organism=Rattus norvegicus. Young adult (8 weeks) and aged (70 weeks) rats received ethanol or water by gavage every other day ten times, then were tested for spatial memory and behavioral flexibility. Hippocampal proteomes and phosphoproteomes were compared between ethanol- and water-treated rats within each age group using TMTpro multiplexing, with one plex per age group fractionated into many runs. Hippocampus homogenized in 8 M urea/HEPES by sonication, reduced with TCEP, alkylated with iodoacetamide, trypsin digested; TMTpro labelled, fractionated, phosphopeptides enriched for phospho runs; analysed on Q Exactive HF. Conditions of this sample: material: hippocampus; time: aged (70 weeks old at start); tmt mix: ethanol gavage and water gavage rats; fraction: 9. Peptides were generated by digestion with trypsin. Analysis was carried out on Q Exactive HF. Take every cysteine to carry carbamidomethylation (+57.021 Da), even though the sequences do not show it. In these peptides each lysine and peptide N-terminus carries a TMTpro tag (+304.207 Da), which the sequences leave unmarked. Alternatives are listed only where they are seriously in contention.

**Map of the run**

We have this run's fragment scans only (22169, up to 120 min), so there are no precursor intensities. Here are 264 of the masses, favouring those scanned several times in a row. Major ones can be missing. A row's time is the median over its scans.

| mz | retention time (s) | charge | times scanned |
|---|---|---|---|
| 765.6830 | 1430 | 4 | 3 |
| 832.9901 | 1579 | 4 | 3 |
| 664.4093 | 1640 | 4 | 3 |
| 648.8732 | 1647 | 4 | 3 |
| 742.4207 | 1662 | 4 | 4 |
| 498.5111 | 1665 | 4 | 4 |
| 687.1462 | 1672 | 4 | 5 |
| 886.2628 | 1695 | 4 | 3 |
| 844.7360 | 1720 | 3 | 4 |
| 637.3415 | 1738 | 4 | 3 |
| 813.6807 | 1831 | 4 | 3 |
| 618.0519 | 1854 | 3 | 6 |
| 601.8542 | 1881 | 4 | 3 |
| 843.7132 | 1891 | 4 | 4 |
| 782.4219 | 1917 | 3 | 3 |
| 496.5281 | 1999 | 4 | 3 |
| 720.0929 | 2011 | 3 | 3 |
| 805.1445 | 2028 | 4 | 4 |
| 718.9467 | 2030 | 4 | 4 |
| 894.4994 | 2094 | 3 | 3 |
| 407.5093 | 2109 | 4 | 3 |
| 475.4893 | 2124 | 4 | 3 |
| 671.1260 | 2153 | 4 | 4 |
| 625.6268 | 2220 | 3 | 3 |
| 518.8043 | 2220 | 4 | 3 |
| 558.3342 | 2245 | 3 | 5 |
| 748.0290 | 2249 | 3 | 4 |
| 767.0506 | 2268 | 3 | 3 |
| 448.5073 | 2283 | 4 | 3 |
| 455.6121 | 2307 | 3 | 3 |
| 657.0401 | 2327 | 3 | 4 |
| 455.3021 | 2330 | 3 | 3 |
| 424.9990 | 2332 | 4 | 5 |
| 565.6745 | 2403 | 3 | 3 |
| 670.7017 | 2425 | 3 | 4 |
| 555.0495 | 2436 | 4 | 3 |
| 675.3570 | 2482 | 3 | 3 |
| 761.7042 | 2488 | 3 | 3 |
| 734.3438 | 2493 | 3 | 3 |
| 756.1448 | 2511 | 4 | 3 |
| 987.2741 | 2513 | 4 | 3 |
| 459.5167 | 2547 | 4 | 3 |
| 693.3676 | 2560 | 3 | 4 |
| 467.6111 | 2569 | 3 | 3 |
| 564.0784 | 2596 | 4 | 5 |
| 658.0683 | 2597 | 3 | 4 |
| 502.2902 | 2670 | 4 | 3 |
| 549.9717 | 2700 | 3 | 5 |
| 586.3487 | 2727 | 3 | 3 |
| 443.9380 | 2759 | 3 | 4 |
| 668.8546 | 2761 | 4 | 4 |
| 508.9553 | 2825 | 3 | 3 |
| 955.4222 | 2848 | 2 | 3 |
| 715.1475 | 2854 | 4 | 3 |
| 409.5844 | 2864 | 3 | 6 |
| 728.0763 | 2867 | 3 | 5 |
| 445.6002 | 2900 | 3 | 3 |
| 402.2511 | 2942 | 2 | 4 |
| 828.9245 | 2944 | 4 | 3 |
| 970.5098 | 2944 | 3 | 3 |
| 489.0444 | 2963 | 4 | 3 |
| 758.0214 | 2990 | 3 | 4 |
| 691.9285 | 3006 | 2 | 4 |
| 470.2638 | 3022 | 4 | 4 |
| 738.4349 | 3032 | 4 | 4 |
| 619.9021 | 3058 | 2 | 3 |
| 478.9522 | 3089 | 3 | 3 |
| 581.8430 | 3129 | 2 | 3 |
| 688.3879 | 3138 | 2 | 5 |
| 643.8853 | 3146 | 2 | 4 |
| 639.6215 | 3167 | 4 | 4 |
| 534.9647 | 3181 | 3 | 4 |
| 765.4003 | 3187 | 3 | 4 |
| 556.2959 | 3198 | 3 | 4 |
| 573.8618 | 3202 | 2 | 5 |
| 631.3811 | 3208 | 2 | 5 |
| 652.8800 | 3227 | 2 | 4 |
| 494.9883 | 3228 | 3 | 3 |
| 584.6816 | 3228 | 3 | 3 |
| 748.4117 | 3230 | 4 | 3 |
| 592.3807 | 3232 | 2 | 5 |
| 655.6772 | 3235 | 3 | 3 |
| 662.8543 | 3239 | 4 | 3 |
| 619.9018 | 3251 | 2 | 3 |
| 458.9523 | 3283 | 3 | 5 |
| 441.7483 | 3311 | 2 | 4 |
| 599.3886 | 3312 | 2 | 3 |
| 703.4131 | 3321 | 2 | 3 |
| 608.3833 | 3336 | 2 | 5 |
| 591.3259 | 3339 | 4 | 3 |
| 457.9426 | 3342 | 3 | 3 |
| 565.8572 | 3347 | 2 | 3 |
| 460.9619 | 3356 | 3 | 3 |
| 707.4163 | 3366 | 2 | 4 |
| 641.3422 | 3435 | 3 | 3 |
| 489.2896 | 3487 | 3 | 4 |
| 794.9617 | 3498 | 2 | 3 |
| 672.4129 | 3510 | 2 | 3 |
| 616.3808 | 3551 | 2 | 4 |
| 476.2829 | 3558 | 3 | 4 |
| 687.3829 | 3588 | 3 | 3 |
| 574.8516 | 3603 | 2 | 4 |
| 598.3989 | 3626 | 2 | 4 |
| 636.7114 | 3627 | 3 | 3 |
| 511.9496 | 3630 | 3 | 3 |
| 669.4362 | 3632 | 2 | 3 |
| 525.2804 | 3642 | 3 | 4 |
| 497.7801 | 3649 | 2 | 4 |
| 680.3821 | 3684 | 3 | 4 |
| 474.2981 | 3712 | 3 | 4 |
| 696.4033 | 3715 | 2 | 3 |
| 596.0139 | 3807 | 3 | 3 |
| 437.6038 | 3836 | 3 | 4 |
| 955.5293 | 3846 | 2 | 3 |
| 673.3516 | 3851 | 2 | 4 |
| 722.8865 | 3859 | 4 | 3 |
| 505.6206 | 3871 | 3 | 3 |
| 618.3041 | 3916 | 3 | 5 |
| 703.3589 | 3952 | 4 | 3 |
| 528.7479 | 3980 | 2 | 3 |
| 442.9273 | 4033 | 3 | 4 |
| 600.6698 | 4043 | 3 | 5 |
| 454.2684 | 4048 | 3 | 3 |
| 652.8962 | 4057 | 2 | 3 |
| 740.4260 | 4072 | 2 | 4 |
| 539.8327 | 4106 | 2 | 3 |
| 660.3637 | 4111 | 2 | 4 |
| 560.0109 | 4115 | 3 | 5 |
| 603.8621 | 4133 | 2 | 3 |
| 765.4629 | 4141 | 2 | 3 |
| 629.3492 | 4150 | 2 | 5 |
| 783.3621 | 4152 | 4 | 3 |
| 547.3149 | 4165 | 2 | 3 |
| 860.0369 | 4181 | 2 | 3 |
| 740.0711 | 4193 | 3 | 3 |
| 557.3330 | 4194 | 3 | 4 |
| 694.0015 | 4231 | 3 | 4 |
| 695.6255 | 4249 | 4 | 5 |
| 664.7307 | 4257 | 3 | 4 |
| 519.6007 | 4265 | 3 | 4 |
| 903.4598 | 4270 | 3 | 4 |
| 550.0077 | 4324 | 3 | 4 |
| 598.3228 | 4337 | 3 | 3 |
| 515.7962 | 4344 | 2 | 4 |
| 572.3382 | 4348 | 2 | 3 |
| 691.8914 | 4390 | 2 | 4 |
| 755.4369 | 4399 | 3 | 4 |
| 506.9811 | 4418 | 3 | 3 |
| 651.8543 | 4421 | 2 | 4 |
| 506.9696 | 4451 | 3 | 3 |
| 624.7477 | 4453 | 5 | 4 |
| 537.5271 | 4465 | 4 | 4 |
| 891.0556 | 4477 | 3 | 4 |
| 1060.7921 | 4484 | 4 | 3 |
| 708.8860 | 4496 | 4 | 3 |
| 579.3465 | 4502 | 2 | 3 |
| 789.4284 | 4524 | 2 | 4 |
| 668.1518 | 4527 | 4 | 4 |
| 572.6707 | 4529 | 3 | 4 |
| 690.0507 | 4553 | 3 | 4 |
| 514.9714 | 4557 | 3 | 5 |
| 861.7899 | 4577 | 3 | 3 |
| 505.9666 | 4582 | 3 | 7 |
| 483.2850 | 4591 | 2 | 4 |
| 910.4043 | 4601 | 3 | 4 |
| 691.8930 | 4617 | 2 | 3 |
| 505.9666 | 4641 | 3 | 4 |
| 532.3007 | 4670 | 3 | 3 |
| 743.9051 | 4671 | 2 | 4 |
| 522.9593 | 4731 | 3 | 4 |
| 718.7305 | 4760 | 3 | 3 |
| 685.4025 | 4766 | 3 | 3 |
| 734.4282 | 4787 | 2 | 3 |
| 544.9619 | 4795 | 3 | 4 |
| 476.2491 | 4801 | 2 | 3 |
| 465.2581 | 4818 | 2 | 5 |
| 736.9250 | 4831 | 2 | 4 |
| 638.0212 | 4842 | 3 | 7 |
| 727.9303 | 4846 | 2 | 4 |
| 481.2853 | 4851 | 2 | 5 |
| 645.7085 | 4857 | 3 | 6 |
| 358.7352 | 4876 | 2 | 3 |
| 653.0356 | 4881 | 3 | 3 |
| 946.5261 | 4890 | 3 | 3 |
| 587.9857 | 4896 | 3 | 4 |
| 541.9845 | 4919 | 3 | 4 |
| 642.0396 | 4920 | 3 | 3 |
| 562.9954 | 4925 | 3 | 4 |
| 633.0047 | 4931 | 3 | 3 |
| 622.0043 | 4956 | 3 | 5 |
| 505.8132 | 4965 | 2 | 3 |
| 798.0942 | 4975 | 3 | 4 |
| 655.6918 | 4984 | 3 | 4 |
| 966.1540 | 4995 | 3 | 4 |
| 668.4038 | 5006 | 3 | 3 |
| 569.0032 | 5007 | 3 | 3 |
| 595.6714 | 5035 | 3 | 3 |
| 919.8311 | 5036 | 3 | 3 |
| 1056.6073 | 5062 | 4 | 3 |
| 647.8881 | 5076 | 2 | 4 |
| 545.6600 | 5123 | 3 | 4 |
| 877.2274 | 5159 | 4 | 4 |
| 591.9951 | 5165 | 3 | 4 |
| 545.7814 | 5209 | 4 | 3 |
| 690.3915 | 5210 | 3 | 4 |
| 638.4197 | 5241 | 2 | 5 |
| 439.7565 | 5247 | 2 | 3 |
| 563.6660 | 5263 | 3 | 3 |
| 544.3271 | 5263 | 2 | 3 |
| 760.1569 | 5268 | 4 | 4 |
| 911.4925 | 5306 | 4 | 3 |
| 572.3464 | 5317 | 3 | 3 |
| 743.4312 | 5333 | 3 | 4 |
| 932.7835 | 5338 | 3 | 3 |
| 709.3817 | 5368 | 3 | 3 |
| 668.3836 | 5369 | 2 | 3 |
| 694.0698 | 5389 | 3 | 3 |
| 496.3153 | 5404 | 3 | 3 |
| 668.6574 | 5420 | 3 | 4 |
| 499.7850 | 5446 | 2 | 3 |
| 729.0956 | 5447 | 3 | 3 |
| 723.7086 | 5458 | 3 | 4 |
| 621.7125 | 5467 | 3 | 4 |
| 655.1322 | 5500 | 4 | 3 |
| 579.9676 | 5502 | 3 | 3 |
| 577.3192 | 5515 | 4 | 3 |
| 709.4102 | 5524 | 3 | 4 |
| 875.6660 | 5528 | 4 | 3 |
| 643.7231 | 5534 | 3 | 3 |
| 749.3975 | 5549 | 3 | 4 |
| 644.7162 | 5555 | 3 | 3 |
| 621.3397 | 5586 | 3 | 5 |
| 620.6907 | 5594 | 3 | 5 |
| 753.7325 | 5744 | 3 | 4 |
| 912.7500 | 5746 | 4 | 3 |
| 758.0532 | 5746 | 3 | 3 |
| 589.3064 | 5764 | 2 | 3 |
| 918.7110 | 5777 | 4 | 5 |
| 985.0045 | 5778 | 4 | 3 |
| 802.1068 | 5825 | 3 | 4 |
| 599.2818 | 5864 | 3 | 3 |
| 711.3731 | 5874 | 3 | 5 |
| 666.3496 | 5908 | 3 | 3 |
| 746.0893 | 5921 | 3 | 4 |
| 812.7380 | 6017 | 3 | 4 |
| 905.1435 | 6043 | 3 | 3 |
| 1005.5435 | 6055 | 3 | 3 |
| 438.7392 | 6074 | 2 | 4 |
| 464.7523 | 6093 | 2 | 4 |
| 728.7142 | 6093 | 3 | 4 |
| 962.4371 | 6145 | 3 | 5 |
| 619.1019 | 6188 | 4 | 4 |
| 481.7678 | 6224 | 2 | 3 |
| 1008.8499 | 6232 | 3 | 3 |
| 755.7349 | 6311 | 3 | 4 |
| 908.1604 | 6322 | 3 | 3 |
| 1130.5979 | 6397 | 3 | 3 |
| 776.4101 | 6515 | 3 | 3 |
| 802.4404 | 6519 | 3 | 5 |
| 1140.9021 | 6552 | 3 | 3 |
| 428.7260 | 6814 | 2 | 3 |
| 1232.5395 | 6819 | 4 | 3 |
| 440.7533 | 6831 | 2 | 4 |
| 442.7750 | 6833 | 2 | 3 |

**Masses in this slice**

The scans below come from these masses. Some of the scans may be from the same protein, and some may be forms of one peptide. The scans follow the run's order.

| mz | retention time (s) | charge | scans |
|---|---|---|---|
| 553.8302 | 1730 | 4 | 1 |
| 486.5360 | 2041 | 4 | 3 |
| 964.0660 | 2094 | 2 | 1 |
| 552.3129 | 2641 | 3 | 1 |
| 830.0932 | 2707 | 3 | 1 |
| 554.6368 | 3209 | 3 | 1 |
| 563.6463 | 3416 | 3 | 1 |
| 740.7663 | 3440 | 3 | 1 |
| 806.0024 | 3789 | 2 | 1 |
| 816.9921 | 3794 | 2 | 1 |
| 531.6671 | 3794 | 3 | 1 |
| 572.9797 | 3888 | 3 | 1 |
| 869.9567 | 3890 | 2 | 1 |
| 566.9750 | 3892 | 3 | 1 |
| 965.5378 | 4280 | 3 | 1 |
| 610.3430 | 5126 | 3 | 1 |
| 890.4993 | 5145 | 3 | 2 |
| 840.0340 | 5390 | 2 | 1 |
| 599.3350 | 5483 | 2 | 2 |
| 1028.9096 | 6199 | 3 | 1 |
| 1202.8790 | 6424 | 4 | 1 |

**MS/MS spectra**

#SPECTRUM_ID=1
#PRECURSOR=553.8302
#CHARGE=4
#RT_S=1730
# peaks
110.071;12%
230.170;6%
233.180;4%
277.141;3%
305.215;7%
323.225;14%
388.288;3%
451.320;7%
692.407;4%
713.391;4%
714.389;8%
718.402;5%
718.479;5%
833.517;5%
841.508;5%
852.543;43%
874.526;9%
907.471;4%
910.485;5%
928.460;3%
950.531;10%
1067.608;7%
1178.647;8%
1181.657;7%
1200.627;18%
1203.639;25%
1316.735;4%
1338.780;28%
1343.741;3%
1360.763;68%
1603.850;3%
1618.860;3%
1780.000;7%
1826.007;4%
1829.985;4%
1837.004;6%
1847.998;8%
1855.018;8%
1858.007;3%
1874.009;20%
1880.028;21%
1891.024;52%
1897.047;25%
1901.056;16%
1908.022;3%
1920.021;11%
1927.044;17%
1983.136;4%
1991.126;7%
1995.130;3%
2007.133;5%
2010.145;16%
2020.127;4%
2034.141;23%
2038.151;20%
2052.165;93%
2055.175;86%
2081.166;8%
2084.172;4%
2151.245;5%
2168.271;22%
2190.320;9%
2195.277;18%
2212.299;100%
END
Hits: {"KDHRPETPGIK + a sodium ion in place of a proton (+21.982 Da) (site open)": "less likely"}
From: Pleckstrin and Sec7 domain containing 3 (Psd3, A0A8I5Y8H6), if the peptide is right
Labelled peaks: imm. H = 110.071, tag ion = 305.215, y1+ = 451.320, y4+ = 718.479, b2+ = 852.543, y7+ = 1067.608, y9-NH3+ = 1343.741, y9+ = 1360.763, p+ = 2212.299

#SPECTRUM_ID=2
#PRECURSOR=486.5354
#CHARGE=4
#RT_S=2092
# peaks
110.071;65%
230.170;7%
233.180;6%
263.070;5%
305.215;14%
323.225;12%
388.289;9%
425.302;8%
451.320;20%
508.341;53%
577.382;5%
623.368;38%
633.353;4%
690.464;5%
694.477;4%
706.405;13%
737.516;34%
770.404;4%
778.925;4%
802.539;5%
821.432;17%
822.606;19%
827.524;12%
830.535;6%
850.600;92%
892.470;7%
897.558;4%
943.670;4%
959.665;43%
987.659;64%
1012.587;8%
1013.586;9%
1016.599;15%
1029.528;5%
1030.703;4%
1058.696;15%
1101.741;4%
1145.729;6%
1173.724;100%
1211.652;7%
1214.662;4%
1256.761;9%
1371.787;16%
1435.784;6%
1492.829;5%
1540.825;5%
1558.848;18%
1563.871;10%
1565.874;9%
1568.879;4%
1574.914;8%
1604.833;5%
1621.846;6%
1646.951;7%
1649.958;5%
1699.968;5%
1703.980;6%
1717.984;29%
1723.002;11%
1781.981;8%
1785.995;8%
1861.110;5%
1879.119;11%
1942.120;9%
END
Hits: {"KIHADM[+15.9949]DGK": "almost certain"}
From: Pleckstrin and Sec7 domain containing 3 (Psd3, A0A8I5Y8H6)
Labelled peaks: imm. H = 110.071, internal DM[+15.9949] = 263.070, tag ion = 305.215, y1+ = 451.320, y2+ = 508.341, y3+ = 623.368, y4-CH4SO+ = 706.405, b1+ = 737.516, y4+ = 770.404, y5-CH4SO+ = 821.432, a2+ = 822.606, b2+ = 850.600, y6-CH4SO+ = 892.470, a3+ = 959.665, b3+ = 987.659, y7-CH4SO+ = 1029.528, a4+ = 1030.703, b4+ = 1058.696, a5+ = 1145.729, b5+ = 1173.724, b6-CH4SO+ = 1256.761, b7-CH4SO+ = 1371.787, b7+ = 1435.784

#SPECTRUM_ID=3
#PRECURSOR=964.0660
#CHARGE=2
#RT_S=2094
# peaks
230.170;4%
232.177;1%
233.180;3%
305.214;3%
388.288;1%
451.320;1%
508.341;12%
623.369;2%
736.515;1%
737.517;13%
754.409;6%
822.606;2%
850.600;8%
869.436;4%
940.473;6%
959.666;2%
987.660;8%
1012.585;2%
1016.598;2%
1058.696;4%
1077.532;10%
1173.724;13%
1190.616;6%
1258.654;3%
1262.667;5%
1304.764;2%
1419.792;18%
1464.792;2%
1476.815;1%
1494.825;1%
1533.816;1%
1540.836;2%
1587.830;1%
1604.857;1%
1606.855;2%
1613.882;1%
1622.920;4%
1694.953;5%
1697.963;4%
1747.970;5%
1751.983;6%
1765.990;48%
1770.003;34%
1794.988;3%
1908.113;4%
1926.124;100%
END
Compared with scan 2, the neutral mass is about 16.00 Da lighter. The peaks in common include scan 2's b1+, b2+, b3+, b4+, b5+, y1+, y2+ and y3+. Shifted by that mass: that scan's b7+ to 1419.792, y4+ to 754.409.
Hits: {"KIHADMDGK": "almost certain"}
From: Pleckstrin and Sec7 domain containing 3 (Psd3, A0A8I5Y8H6)
Labelled peaks: tag ion = 305.214, y1+ = 451.320, y2+ = 508.341, y3+ = 623.369, b1+ = 737.517, y4+ = 754.409, a2+ = 822.606, b2+ = 850.600, y5+ = 869.436, y6+ = 940.473, a3+ = 959.666, b3+ = 987.660, b4+ = 1058.696, y7+ = 1077.532, b5+ = 1173.724, y8+ = 1190.616, b6+ = 1304.764, b7+ = 1419.792, b8+ = 1476.815

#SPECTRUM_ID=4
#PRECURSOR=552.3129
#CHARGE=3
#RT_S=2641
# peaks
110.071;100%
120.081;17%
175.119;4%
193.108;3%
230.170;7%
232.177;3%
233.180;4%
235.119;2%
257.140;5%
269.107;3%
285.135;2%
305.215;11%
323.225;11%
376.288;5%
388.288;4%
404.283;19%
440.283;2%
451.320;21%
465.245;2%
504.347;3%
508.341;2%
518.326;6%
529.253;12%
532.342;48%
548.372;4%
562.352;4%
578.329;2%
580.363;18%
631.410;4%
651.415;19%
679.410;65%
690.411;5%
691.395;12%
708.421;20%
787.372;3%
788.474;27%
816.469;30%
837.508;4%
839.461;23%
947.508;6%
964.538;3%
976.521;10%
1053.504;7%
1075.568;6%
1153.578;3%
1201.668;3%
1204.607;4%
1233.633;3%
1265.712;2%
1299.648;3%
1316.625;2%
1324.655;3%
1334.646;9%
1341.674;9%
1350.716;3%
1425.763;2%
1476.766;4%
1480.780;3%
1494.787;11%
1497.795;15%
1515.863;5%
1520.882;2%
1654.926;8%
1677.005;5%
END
Hits: {"VQFHMQEK": "almost certain"}
From: C2 calcium-dependent domain containing 2 (C2cd2, A6IQH6)
Labelled peaks: imm. H = 110.071, imm. F = 120.081, internal FH-CO = 257.140, internal HM = 269.107, internal FH = 285.135, tag ion = 305.215, a1+ = 376.288, b1+ = 404.283, y1+ = 451.320, a2+ = 504.347, b2+ = 532.342, y2-H2O+ = 562.352, y2+ = 580.363, a3+ = 651.415, b3+ = 679.410, y3-H2O+ = 690.411, y3-NH3+ = 691.395, y3+ = 708.421, a4+ = 788.474, b4+ = 816.469, y4+ = 839.461, b5+ = 947.508, y5+ = 976.521, b6+ = 1075.568, b7+ = 1204.607, y7-H2O+ = 1233.633, p+ = 1654.926

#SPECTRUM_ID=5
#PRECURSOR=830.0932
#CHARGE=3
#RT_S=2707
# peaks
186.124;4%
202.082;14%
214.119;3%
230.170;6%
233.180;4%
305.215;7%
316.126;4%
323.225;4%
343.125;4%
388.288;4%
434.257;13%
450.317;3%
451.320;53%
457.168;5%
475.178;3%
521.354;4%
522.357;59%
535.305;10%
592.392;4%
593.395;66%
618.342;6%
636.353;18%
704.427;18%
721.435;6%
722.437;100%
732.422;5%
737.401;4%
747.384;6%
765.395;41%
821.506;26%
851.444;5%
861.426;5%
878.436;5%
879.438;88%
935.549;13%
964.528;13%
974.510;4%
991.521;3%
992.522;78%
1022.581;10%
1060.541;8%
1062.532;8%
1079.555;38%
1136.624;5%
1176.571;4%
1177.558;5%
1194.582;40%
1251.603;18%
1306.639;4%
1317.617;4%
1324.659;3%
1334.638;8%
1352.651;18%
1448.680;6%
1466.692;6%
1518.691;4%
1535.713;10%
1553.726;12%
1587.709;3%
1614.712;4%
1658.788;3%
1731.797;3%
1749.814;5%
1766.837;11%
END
Hits: {"ETTENLSN[+0.9840]GTNSNVEAAK": "almost certain"}
From: Pleckstrin and Sec7 domain containing 3 (Psd3, A0A8I5Y8H6)
Labelled peaks: internal NV-CO = 186.124, internal NS = 202.082, internal NV = 214.119, tag ion = 305.215, internal NSN = 316.126, b1+ = 434.257, y1+ = 451.320, y2+ = 522.357, b2+ = 535.305, y3+ = 593.395, b3-H2O+ = 618.342, b3+ = 636.353, y4-H2O+ = 704.427, y4+ = 722.437, a4+ = 737.401, b4-H2O+ = 747.384, b4+ = 765.395, y5+ = 821.506, a5+ = 851.444, b5-H2O+ = 861.426, b5+ = 879.438, y6+ = 935.549, a6+ = 964.528, b6-H2O+ = 974.510, b6+ = 992.522, y7+ = 1022.581, b7-NH3+ = 1062.532, b7+ = 1079.555, y8+ = 1136.624, b8-H2O+ = 1176.571, b8-NH3+ = 1177.558, b8+ = 1194.582, b9+ = 1251.603, a10+ = 1324.659, b10-H2O+ = 1334.638, b10+ = 1352.651, b11-H2O+ = 1448.680, b11+ = 1466.692, b12-H2O+ = 1535.713, b12+ = 1553.726, b14-NH3+ = 1749.814, b14+ = 1766.837

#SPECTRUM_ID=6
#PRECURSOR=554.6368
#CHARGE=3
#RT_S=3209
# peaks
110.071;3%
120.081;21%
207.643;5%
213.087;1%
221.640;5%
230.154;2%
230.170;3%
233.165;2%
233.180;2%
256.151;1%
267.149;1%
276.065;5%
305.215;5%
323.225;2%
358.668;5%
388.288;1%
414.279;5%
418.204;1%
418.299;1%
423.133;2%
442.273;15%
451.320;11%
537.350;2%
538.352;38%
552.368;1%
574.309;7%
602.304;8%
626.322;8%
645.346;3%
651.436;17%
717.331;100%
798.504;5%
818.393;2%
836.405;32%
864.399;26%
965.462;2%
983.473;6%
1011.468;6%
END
Hits: {"HCDFFISK": "almost certain"}
From: dipeptidyl-peptidase IV (Dpp8, A6J5D8)
Labelled peaks: imm. H = 110.071, imm. F = 120.081, b1++ = 221.640, internal CD = 276.065, tag ion = 305.215, a1+ = 414.279, internal CDF = 423.133, b1+ = 442.273, y1+ = 451.320, y2+ = 538.352, a2+ = 574.309, b2+ = 602.304, y3+ = 651.436, b3+ = 717.331, y4+ = 798.504, a4+ = 836.405, b4+ = 864.399, a5+ = 983.473, b5+ = 1011.468

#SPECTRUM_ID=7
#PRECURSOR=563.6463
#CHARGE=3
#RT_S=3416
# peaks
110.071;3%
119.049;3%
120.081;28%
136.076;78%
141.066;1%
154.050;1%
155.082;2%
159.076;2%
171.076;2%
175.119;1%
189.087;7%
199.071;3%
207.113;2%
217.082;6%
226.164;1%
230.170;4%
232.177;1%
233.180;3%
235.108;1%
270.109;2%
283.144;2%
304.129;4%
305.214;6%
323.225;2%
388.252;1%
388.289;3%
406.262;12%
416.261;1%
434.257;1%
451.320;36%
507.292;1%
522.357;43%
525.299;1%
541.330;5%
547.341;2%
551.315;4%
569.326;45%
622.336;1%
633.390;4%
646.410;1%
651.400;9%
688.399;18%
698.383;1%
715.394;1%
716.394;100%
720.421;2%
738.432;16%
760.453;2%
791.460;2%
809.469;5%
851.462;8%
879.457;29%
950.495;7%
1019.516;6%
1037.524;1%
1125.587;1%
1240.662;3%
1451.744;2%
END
Hits: {"TYFYASEAK at M+1": "almost certain"}
From: Proline dehydrogenase (Prodh, F1MAR6)
Labelled peaks: imm. F = 120.081, imm. Y = 136.076, internal AS-H2O = 141.066, internal AS = 159.076, internal SE-CO = 189.087, internal SE-H2O = 199.071, internal YA-CO = 207.113, internal SE = 217.082, y1++ = 226.164, internal YA = 235.108, tag ion = 305.214, b1+ = 406.262, y1+ = 451.320, y2+ = 522.357, a2+ = 541.330, b2-H2O+ = 551.315, b2+ = 569.326, y3-H2O+ = 633.390, y3+ = 651.400, a3+ = 688.399, b3-H2O+ = 698.383, b3+ = 716.394, y4-H2O+ = 720.421, y4+ = 738.432, y5-H2O+ = 791.460, y5+ = 809.469, a4+ = 851.462, b4+ = 879.457, b5+ = 950.495, b6-H2O+ = 1019.516, b6+ = 1037.524

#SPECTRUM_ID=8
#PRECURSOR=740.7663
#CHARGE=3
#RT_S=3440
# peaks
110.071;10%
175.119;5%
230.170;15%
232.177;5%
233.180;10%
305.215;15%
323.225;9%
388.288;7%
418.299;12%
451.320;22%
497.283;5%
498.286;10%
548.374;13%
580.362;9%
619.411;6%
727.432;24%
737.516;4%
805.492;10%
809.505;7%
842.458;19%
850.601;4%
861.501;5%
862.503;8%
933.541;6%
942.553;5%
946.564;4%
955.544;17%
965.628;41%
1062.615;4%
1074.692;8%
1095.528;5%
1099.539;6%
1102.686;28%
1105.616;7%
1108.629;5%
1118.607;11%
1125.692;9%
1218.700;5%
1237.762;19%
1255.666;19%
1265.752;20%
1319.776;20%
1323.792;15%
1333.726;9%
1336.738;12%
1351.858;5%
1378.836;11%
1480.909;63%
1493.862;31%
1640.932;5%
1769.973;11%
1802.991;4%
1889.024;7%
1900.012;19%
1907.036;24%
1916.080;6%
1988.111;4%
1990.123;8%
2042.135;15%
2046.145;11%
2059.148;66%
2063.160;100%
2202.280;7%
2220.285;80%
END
Hits: {"LKDHYLDFEK": "almost certain"}
From: Pleckstrin and Sec7 domain containing 3 (Psd3, A0A8I5Y8H6)
Labelled peaks: imm. H = 110.071, tag ion = 305.215, b1+ = 418.299, y1+ = 451.320, y2+ = 580.362, y3+ = 727.432, y4+ = 842.458, b2+ = 850.601, y5+ = 955.544, b3+ = 965.628, a4+ = 1074.692, b4+ = 1102.686, y6+ = 1118.607, a5+ = 1237.762, y7+ = 1255.666, b5+ = 1265.752, b6+ = 1378.836, b7+ = 1493.862, b8+ = 1640.932, b9+ = 1769.973, y9+ = 1802.991, p+ = 2220.285

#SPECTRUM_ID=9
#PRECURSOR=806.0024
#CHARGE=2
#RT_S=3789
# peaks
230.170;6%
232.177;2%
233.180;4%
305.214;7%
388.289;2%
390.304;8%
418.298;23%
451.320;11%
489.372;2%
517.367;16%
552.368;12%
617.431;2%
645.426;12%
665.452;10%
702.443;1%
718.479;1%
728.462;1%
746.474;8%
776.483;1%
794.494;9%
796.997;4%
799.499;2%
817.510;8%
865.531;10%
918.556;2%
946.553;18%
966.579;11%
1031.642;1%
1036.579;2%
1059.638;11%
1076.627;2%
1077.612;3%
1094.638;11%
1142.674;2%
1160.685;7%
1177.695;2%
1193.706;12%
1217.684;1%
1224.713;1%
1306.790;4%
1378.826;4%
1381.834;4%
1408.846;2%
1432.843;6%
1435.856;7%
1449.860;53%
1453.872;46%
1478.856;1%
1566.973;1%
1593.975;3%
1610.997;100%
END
Hits: {"LVQTAELTK": "almost certain"}
From: Glia maturation factor beta (Gmfb, Q63228)
Labelled peaks: tag ion = 305.214, a1+ = 390.304, b1+ = 418.298, y1+ = 451.320, a2+ = 489.372, b2+ = 517.367, y2+ = 552.368, a3+ = 617.431, b3+ = 645.426, y3+ = 665.452, a4+ = 718.479, b4-H2O+ = 728.462, b4+ = 746.474, y4-H2O+ = 776.483, y4+ = 794.494, p-H2O++ = 796.997, b5-H2O+ = 799.499, b5+ = 817.510, y5+ = 865.531, a6+ = 918.556, b6+ = 946.553, y6+ = 966.579, a7+ = 1031.642, b7+ = 1059.638, y7-H2O+ = 1076.627, y7-NH3+ = 1077.612, y7+ = 1094.638, b8-H2O+ = 1142.674, b8+ = 1160.685, y8+ = 1193.706, p+ = 1610.997

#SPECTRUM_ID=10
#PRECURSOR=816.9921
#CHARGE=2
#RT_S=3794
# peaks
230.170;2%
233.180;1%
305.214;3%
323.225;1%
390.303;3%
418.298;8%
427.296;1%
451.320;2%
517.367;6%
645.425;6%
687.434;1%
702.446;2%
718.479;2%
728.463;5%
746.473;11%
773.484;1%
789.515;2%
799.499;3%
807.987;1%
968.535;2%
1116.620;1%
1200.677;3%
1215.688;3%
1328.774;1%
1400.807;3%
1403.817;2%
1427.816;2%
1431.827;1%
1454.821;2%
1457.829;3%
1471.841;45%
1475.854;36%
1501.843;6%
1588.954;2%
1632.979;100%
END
Against scan 9, the neutral mass is about 21.98 Da heavier. Recurring here: that scan's b1+, b2+, b3+, b4+ and y1+. Moved by the same mass: scan 9's b6+ to 968.535, y7+ to 1116.620, y8+ to 1215.688.
Hits: {"LVQTAELTK plus a sodium ion in place of a proton (+21.982 Da), site not determined": "highly likely"}
From: Glia maturation factor beta (Gmfb, Q63228)
Labelled peaks: tag ion = 305.214, a1+ = 390.303, b1+ = 418.298, y1+ = 451.320, b2+ = 517.367, b3+ = 645.425, a4+ = 718.479, b4-H2O+ = 728.463, b4+ = 746.473, b5-H2O+ = 799.499, p-H2O++ = 807.987, b6+ = 968.535, y7+ = 1116.620, y8+ = 1215.688, p+ = 1632.979

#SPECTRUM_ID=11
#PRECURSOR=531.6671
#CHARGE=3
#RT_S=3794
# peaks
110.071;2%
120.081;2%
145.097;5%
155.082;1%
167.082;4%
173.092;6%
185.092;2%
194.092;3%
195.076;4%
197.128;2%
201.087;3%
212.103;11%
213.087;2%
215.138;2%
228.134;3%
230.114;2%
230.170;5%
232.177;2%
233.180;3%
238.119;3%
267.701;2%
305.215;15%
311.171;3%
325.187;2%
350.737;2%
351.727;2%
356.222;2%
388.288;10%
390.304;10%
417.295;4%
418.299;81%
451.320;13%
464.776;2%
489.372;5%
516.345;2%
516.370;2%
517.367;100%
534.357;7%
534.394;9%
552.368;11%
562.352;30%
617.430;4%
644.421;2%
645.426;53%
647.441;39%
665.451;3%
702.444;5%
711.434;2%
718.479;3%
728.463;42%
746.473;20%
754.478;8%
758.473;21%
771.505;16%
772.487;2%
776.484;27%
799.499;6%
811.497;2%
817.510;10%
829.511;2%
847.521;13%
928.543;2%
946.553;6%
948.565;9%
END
Against scan 9, the neutral mass is about 18.01 Da lighter. Recurring here: scan 9's b1+, b2+, b3+, b4+, b5+, b6+ and y1+. Shifted by that mass: scan 9's y2+ to 534.357, y3+ to 647.441, y4+ to 776.484, y5+ to 847.521, y6+ to 948.565.
Hits: {"LVQTAELT[-18.0106]K": "more likely than not", "LVQTAE[-18.0106]LTK": "less likely"}
From: Glia maturation factor beta (Gmfb, Q63228)
Labelled peaks (top candidate): internal TA-CO = 145.097, internal TA-H2O = 155.082, internal TA = 173.092, internal LT[-18.0106] = 197.128, internal AE = 201.087, internal QT-H2O = 212.103, internal VQ = 228.134, internal QT = 230.114, tag ion = 305.215, a1+ = 390.304, b1+ = 418.299, y1+ = 451.320, a2+ = 489.372, y2-H2O+ = 516.345, b2+ = 517.367, y2+ = 534.357, a3+ = 617.430, b3+ = 645.426, y3+ = 647.441, a4+ = 718.479, b4-H2O+ = 728.463, b4+ = 746.473, y4-H2O+ = 758.473, y4+ = 776.484, b5-H2O+ = 799.499, b5+ = 817.510, y5-H2O+ = 829.511, y5+ = 847.521, b6-H2O+ = 928.543, b6+ = 946.553, y6+ = 948.565

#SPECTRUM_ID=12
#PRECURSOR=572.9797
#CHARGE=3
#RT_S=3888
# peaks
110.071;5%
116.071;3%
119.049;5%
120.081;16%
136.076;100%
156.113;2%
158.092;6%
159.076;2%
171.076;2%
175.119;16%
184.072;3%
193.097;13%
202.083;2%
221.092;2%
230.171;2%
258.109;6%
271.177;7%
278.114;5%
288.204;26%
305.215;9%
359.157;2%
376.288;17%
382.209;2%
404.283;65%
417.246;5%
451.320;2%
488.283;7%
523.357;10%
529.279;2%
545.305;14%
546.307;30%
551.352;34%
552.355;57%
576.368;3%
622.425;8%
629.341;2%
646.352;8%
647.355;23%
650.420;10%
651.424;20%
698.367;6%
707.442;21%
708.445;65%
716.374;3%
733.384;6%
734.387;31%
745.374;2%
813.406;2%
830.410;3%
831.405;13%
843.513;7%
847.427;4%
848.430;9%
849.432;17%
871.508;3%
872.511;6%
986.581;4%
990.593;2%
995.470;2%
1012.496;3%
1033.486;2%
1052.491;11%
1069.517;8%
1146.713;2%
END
Hits: {"VFVGYNSTGAELR": "almost certain"}
From: Synaptotagmin-1 (Syt1, P21707)
Labelled peaks: imm. F = 120.081, imm. Y = 136.076, y1-NH3+ = 158.092, internal TG = 159.076, y1+ = 175.119, internal NS-H2O = 184.072, internal GY-CO = 193.097, internal NS = 202.083, internal GY = 221.092, internal GAE = 258.109, y2-NH3+ = 271.177, internal YN = 278.114, y2+ = 288.204, tag ion = 305.215, internal TGAE = 359.157, a1+ = 376.288, b1+ = 404.283, y3+ = 417.246, y4+ = 488.283, a2+ = 523.357, y5+ = 545.305, b2+ = 551.352, a3+ = 622.425, y6+ = 646.352, b3+ = 650.420, b4+ = 707.442, y7+ = 733.384, y8+ = 847.427

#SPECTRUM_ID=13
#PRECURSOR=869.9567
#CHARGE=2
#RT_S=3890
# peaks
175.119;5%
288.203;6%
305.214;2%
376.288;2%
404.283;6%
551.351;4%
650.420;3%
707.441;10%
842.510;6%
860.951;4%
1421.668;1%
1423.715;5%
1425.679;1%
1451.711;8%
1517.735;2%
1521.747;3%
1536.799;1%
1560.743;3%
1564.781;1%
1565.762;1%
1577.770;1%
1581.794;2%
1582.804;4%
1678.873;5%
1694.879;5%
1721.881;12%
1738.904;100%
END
Against scan 12, the neutral mass is about 21.98 Da heavier. The peaks in common include that scan's b1+, b2+, b3+, b4+, y1+ and y2+.
Hits: {"VFVGYNSTGAELR, carrying a sodium ion in place of a proton (+21.982 Da) at an undetermined site": "highly likely"}
From: Synaptotagmin-1 (Syt1, P21707)
Labelled peaks: y1+ = 175.119, y2+ = 288.203, tag ion = 305.214, a1+ = 376.288, b1+ = 404.283, b2+ = 551.351, b3+ = 650.420, b4+ = 707.441, p-H2O++ = 860.951, a11+ = 1423.715, b11+ = 1451.711, a12+ = 1536.799, b12+ = 1564.781, p+ = 1738.904

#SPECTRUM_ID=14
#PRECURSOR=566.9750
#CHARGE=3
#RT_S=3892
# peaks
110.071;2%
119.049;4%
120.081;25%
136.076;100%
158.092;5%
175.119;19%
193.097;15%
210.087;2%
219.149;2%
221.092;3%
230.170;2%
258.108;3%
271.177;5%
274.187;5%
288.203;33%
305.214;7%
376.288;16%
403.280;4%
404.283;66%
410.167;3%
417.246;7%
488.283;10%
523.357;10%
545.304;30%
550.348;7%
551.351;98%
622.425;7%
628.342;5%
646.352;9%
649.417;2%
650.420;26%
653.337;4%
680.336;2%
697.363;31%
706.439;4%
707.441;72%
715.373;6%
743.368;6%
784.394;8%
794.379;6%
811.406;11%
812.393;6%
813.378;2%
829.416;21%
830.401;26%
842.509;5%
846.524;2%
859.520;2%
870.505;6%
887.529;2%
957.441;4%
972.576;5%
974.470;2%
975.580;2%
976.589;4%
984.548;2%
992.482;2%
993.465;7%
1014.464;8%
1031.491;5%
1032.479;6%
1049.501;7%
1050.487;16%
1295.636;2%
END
Relative to scan 12, this peptide measures about 18.01 Da lighter. Recurring here: that scan's b3+, b4+, y1+, y2+, y3+, y4+, y5+ and y6+. Shifted by that mass: that scan's y7+ to 715.373, y8+ to 829.416.
Hits: {"VFVGYNS[-18.0106]TGAELR": "more likely than not", "VFVGYNST[-18.0106]GAELR": "less likely"}
From: Synaptotagmin-1 (Syt1, P21707)
Labelled peaks (top candidate): imm. F = 120.081, imm. Y = 136.076, y1-NH3+ = 158.092, y1+ = 175.119, internal GY-CO = 193.097, internal GY = 221.092, internal GAE = 258.108, y2-NH3+ = 271.177, y2+ = 288.203, tag ion = 305.214, a1+ = 376.288, b1+ = 404.283, y3+ = 417.246, y4+ = 488.283, a2+ = 523.357, y5+ = 545.304, b2+ = 551.351, a3+ = 622.425, y6-H2O+ = 628.342, y6+ = 646.352, b3+ = 650.420, y7-H2O+ = 697.363, b4+ = 707.441, y7+ = 715.373, y8-H2O+ = 811.406, y8-NH3+ = 812.393, y8+ = 829.416, a5+ = 842.509, b5+ = 870.505, y9-H2O+ = 974.470, b6+ = 984.548, y9+ = 992.482, y10-H2O+ = 1031.491, y10-NH3+ = 1032.479, y10+ = 1049.501, y12+ = 1295.636

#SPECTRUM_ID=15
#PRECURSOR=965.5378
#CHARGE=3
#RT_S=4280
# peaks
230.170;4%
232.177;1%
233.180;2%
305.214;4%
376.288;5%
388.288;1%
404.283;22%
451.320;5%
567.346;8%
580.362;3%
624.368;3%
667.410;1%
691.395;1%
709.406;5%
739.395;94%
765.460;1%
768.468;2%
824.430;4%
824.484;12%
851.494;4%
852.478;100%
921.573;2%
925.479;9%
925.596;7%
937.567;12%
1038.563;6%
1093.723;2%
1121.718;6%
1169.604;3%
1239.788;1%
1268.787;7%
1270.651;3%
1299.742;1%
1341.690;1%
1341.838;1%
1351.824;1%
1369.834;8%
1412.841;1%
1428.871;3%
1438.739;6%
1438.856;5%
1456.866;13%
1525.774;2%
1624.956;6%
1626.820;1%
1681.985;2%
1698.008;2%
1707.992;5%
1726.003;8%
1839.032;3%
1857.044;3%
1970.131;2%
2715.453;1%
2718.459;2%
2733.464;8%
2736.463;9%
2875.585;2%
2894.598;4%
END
Hits: {"STKPVFTSPATMLTDEEK": "almost certain"}
From: Ubiquitin carboxyl-terminal hydrolase 8 (Usp8, D3ZN39)
Labelled peaks: tag ion = 305.214, y1+ = 451.320, y2+ = 580.362, y3-H2O+ = 691.395, y3+ = 709.406, y4+ = 824.430, y5+ = 925.479, b3+ = 925.596, y6+ = 1038.563, a5+ = 1093.723, b5+ = 1121.718, y7+ = 1169.604, b6+ = 1268.787, y8+ = 1270.651, y9+ = 1341.690, a7+ = 1341.838, b7-H2O+ = 1351.824, b7+ = 1369.834, a8+ = 1428.871, y10+ = 1438.739, b8-H2O+ = 1438.856, b8+ = 1456.866, y11+ = 1525.774, b10+ = 1624.956, y12+ = 1626.820, a11+ = 1698.008, b11-H2O+ = 1707.992, b11+ = 1726.003, b12-H2O+ = 1839.032, b12+ = 1857.044, b13+ = 1970.131, p+ = 2894.598

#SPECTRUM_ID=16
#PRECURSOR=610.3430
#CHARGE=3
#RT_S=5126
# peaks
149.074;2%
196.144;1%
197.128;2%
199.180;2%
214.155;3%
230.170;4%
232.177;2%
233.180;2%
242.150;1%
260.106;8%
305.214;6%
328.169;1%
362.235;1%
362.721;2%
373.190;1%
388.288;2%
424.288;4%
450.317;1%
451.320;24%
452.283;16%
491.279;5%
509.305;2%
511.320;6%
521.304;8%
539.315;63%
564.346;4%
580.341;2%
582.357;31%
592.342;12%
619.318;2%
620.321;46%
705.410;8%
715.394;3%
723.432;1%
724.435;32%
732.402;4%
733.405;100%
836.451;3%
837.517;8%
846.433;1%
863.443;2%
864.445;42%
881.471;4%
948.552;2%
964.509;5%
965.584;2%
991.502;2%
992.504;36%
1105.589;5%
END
Hits: {"GEELMQILCK": "almost certain"}
From: CD34 antigen (Predicted) (Cd34, A0A0G2K983)
Labelled peaks: internal QI-CO = 214.155, internal QI = 242.150, internal MQ = 260.106, tag ion = 305.214, b1+ = 362.235, y3++ = 362.721, internal LMQ = 373.190, y1+ = 451.320, b2+ = 491.279, b3+ = 620.321, a4+ = 705.410, b4-H2O+ = 715.394, y3+ = 724.435, b4+ = 733.405, a5+ = 836.451, y4+ = 837.517, b5-H2O+ = 846.433, b5+ = 864.445, y5-NH3+ = 948.552, a6+ = 964.509, y5+ = 965.584, b6+ = 992.504, b7+ = 1105.589

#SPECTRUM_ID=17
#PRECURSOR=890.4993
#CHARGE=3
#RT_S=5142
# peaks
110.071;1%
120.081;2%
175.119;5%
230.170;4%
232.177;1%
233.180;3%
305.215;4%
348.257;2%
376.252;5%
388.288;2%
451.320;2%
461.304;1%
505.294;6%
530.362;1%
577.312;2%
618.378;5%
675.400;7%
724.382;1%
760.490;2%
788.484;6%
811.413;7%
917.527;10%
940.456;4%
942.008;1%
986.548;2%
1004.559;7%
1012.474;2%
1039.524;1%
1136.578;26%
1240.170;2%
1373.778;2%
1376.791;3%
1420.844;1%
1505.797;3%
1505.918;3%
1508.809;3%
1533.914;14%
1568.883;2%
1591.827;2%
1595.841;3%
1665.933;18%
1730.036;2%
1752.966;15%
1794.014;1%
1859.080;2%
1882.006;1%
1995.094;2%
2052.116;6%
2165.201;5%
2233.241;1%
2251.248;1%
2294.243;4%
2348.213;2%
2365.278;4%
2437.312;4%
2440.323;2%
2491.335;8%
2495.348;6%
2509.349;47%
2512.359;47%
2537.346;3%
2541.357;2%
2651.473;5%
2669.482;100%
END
Hits: {"AELGLESPKPVESFASMLR": "almost certain"}
From: RCG41402, isoform CRA_c (Mrps28, A6IH67)
Labelled peaks: imm. F = 120.081, y1+ = 175.119, tag ion = 305.215, a1+ = 348.257, b1+ = 376.252, b2+ = 505.294, internal PK = 530.362, y5+ = 577.312, b3+ = 618.378, b4+ = 675.400, y6+ = 724.382, a5+ = 760.490, b5+ = 788.484, y7+ = 811.413, b6+ = 917.527, y8+ = 940.456, b7-H2O+ = 986.548, b7+ = 1004.559, y9+ = 1039.524, y10+ = 1136.578, a9+ = 1505.918, b9+ = 1533.914, y11+ = 1568.883, y12+ = 1665.933, b11+ = 1730.036, y13+ = 1752.966, b12+ = 1859.080, y14+ = 1882.006, y15+ = 1995.094, y16+ = 2052.116, y17+ = 2165.201, b16-H2O+ = 2233.241, b16+ = 2251.248, y18+ = 2294.243, b17-NH3+ = 2365.278, p+ = 2669.482

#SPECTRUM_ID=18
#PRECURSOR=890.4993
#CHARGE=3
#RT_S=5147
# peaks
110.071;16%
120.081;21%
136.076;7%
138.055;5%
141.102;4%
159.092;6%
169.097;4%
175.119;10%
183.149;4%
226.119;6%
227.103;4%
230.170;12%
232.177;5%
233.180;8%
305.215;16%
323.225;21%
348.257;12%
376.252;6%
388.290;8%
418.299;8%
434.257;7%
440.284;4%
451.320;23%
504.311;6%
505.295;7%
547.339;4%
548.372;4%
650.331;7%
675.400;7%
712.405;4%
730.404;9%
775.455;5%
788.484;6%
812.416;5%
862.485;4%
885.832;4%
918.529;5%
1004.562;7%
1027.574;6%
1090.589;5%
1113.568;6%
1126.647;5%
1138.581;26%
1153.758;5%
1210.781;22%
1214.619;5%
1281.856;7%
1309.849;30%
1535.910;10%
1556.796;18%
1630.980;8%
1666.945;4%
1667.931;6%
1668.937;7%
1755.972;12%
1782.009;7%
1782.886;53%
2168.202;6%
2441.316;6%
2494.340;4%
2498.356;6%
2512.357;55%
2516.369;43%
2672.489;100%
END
The same precursor as scan 17 and at about the same time. Recurring here: that scan's b1+, b2+, b4+, b5+, b7+ and y1+.
Hits: {"AELGLESPKPVESFASMLR": "highly likely"}
From: RCG41402, isoform CRA_c (Mrps28, A6IH67)
Labelled peaks: imm. F = 120.081, y1+ = 175.119, tag ion = 305.215, a1+ = 348.257, b1+ = 376.252, b2+ = 505.295, b4+ = 675.400, b5+ = 788.484, b7+ = 1004.562, b10+ = 1630.980

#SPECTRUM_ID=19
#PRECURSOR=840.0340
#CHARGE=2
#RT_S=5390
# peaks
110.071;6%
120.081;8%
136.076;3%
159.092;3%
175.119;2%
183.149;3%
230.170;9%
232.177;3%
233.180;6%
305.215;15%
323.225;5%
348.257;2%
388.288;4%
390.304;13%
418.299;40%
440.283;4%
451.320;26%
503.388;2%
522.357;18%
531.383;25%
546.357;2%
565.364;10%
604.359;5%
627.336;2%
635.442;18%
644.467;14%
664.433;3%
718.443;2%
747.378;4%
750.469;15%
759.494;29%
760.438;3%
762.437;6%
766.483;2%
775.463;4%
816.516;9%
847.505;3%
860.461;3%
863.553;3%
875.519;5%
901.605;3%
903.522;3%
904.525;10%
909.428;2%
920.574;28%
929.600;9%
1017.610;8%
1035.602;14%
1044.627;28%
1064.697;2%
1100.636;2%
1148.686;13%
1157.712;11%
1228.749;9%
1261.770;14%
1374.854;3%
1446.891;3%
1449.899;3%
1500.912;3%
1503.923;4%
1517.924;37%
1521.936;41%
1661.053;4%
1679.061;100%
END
Hits: {"IIIDGIDIAK": "almost certain"}
From: ATP-binding cassette sub-family C member 8 (Abcc8, Q09429)
Labelled peaks: tag ion = 305.215, a1+ = 390.304, b1+ = 418.299, y1+ = 451.320, a2+ = 503.388, y2+ = 522.357, b2+ = 531.383, y3+ = 635.442, b3+ = 644.467, y4+ = 750.469, b4+ = 759.494, b5+ = 816.516, y5+ = 863.553, a6+ = 901.605, y6+ = 920.574, b6+ = 929.600, y7+ = 1035.602, b7+ = 1044.627, y8+ = 1148.686, b8+ = 1157.712, b9+ = 1228.749, y9+ = 1261.770, p+ = 1679.061

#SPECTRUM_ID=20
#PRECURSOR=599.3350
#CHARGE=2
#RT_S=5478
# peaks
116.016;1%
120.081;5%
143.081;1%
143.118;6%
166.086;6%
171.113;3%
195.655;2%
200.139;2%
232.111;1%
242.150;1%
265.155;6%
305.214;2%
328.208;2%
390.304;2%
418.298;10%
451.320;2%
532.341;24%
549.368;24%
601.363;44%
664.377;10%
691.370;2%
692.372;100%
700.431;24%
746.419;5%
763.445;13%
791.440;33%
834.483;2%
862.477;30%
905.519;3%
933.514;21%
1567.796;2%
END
Hits: {"INCVAAVF": "almost certain"}
From: Pleckstrin and Sec7 domain containing 3 (Psd3, A0A8I5Y8H6)
Labelled peaks: imm. F = 120.081, internal AA = 143.081, internal VA-CO = 143.118, y1+ = 166.086, internal VA = 171.113, internal VAA = 242.150, y2+ = 265.155, tag ion = 305.214, a1+ = 390.304, b1+ = 418.298, b2+ = 532.341, a3+ = 664.377, b3+ = 692.372, a4+ = 763.445, b4+ = 791.440, a5+ = 834.483, b5+ = 862.477, a6+ = 905.519, b6+ = 933.514

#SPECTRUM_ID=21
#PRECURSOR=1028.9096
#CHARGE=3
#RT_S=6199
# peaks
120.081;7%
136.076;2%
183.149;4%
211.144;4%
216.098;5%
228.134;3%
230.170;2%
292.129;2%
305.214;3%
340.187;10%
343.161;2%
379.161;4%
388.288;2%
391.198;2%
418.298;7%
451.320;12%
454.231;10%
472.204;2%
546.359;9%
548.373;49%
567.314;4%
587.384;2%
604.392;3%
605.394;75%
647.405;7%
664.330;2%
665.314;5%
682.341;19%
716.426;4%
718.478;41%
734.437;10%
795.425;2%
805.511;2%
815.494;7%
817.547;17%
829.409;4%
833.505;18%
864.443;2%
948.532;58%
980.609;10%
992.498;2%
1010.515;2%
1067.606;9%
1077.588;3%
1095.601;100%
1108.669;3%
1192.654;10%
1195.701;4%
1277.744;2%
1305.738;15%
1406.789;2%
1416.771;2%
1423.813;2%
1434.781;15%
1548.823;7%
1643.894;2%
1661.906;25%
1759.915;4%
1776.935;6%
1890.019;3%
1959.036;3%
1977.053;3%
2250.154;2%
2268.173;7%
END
Hits: {"LQTSVDFPLENLDLSQYVIGPK": "almost certain"}
From: Ubiquitin carboxyl-terminal hydrolase 8 (Usp8, D3ZN39)
Labelled peaks: imm. F = 120.081, imm. Y = 136.076, internal PL-CO = 183.149, internal PL = 211.144, internal SQ = 216.098, internal NL = 228.134, internal QY = 292.129, tag ion = 305.214, internal PLE = 340.187, internal NLD = 343.161, internal SQY = 379.161, internal QYV = 391.198, b1+ = 418.298, y1+ = 451.320, internal PLEN = 454.231, internal ENLD = 472.204, b2+ = 546.359, y2+ = 548.373, internal PLENL = 567.314, y3-H2O+ = 587.384, y3+ = 605.394, b3+ = 647.405, internal PLENLD = 682.341, b4-H2O+ = 716.426, y4+ = 718.478, b4+ = 734.437, a5+ = 805.511, b5-H2O+ = 815.494, y5+ = 817.547, b5+ = 833.505, b6+ = 948.532, y6+ = 980.609, a7+ = 1067.606, b7-H2O+ = 1077.588, b7+ = 1095.601, y7+ = 1108.669, b8+ = 1192.654, y8+ = 1195.701, a9+ = 1277.744, b9+ = 1305.738, y10-NH3+ = 1406.789, b10-H2O+ = 1416.771, y10+ = 1423.813, b10+ = 1434.781, b11+ = 1548.823, b12-H2O+ = 1643.894, b12+ = 1661.906, b13-NH3+ = 1759.915, b13+ = 1776.935, b14+ = 1890.019, b15-H2O+ = 1959.036, b15+ = 1977.053, b17-H2O+ = 2250.154, b17+ = 2268.173

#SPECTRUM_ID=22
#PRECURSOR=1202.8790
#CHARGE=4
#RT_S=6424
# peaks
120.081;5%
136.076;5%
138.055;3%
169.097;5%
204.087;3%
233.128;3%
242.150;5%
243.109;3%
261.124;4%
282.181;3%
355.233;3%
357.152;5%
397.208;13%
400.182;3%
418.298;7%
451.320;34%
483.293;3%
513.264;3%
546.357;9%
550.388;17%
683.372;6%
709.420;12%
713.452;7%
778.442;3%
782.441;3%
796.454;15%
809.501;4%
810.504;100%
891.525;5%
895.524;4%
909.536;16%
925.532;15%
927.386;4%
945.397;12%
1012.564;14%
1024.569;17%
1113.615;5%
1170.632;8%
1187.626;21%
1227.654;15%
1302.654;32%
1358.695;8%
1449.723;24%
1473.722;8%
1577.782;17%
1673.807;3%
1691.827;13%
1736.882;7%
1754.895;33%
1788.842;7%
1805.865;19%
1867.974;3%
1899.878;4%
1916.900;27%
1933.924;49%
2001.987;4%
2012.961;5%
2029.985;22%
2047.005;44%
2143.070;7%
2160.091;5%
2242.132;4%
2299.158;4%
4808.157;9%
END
Hits: {"LQYSLDYDFQNNQLLVGIIQAAELPALDMGGTSDPYVK": "almost certain"}
From: Synaptotagmin-1 (Syt1, P21707)
Labelled peaks: imm. F = 120.081, imm. Y = 136.076, internal PA = 169.097, internal PY-CO = 233.128, internal QL = 242.150, internal QN = 243.109, internal PY = 261.124, internal LPA = 282.181, internal QLL = 355.233, internal QNN = 357.152, internal PALD = 397.208, internal QAAE = 400.182, b1+ = 418.298, y1+ = 451.320, b2+ = 546.357, y2+ = 550.388, b3+ = 709.420, y3+ = 713.452, b4-H2O+ = 778.442, b4+ = 796.454, y4+ = 810.504, b5-H2O+ = 891.525, b5+ = 909.536, y5+ = 925.532, y6+ = 1012.564, b6+ = 1024.569, y7+ = 1113.615, y8+ = 1170.632, b7+ = 1187.626, y9+ = 1227.654, b8+ = 1302.654, y10+ = 1358.695, b9+ = 1449.723, y11+ = 1473.722, b10+ = 1577.782, b11-H2O+ = 1673.807, b11+ = 1691.827, y14-H2O+ = 1736.882, y14+ = 1754.895, b12-NH3+ = 1788.842, b12+ = 1805.865, y15+ = 1867.974, b13-NH3+ = 1916.900, b13+ = 1933.924, b14-NH3+ = 2029.985, b14+ = 2047.005, b15-NH3+ = 2143.070, b15+ = 2160.091, b16-NH3+ = 2242.132, b17-NH3+ = 2299.158

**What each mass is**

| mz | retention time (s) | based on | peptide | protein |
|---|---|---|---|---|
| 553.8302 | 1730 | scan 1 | KDHRPETPGIK plus a sodium ion in place of a proton (+21.982 Da), site not determined (only a guess) | Psd3, if the peptide is right |
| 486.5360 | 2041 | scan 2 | KIHADM[+15.9949]DGK | Psd3 |
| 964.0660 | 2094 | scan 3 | KIHADMDGK | Psd3 |
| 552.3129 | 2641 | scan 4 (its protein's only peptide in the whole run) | VQFHMQEK | C2cd2 (rests on one peptide) |
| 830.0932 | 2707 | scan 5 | ETTENLSN[+0.9840]GTNSNVEAAK | Psd3 |
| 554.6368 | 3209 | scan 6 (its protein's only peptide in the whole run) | HCDFFISK | Dpp8 (rests on one peptide) |
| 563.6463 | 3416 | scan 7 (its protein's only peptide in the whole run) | TYFYASEAK at M+1 | Prodh (rests on one peptide) |
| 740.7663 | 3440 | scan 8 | LKDHYLDFEK | Psd3 |
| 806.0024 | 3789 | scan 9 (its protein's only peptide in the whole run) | LVQTAELTK | Gmfb (rests on one peptide) |
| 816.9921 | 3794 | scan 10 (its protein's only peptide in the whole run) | LVQTAELTK + a sodium ion in place of a proton (+21.982 Da) (site open) | Gmfb (rests on one peptide) |
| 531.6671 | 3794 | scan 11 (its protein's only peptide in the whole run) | LVQTAELT[-18.0106]K (site uncertain) | Gmfb (rests on one peptide) |
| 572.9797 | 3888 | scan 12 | VFVGYNSTGAELR | Syt1 |
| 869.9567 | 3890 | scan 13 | VFVGYNSTGAELR plus a sodium ion in place of a proton (+21.982 Da), site not determined | Syt1 |
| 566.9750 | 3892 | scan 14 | VFVGYNS[-18.0106]TGAELR (site uncertain) | Syt1 |
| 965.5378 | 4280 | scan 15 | STKPVFTSPATMLTDEEK | Usp8 |
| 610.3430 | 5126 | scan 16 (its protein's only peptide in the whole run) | GEELMQILCK | Cd34 (rests on one peptide) |
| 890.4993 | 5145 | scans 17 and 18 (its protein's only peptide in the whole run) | AELGLESPKPVESFASMLR | Mrps28 (rests on one peptide) |
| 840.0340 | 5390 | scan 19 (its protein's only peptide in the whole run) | IIIDGIDIAK | Abcc8 (rests on one peptide) |
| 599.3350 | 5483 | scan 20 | INCVAAVF | Psd3 |
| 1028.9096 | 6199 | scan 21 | LQTSVDFPLENLDLSQYVIGPK | Usp8 |
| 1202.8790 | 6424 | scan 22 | LQYSLDYDFQNNQLLVGIIQAAELPALDMGGTSDPYVK | Syt1 |

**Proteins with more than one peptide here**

- Scans 2, 3, 5, 8 and 20: 4 peptides of Pleckstrin and Sec7 domain containing 3 (Psd3, A0A8I5Y8H6). These scans cover residues 818-835, 1043-1051, 1141-1148 and 1217-1226 of its 1296 residues. Scan 1 may belong here too.
- Scans 12, 13, 14 and 22: 2 peptides of Synaptotagmin-1 (Syt1, P21707). These scans cover residues 145-182 and 376-388 of its 421 residues.
- Scans 15 and 21: 2 peptides of Ubiquitin carboxyl-terminal hydrolase 8 (Usp8, D3ZN39). These scans cover residues 439-456 and 987-1008 of its 1081 residues.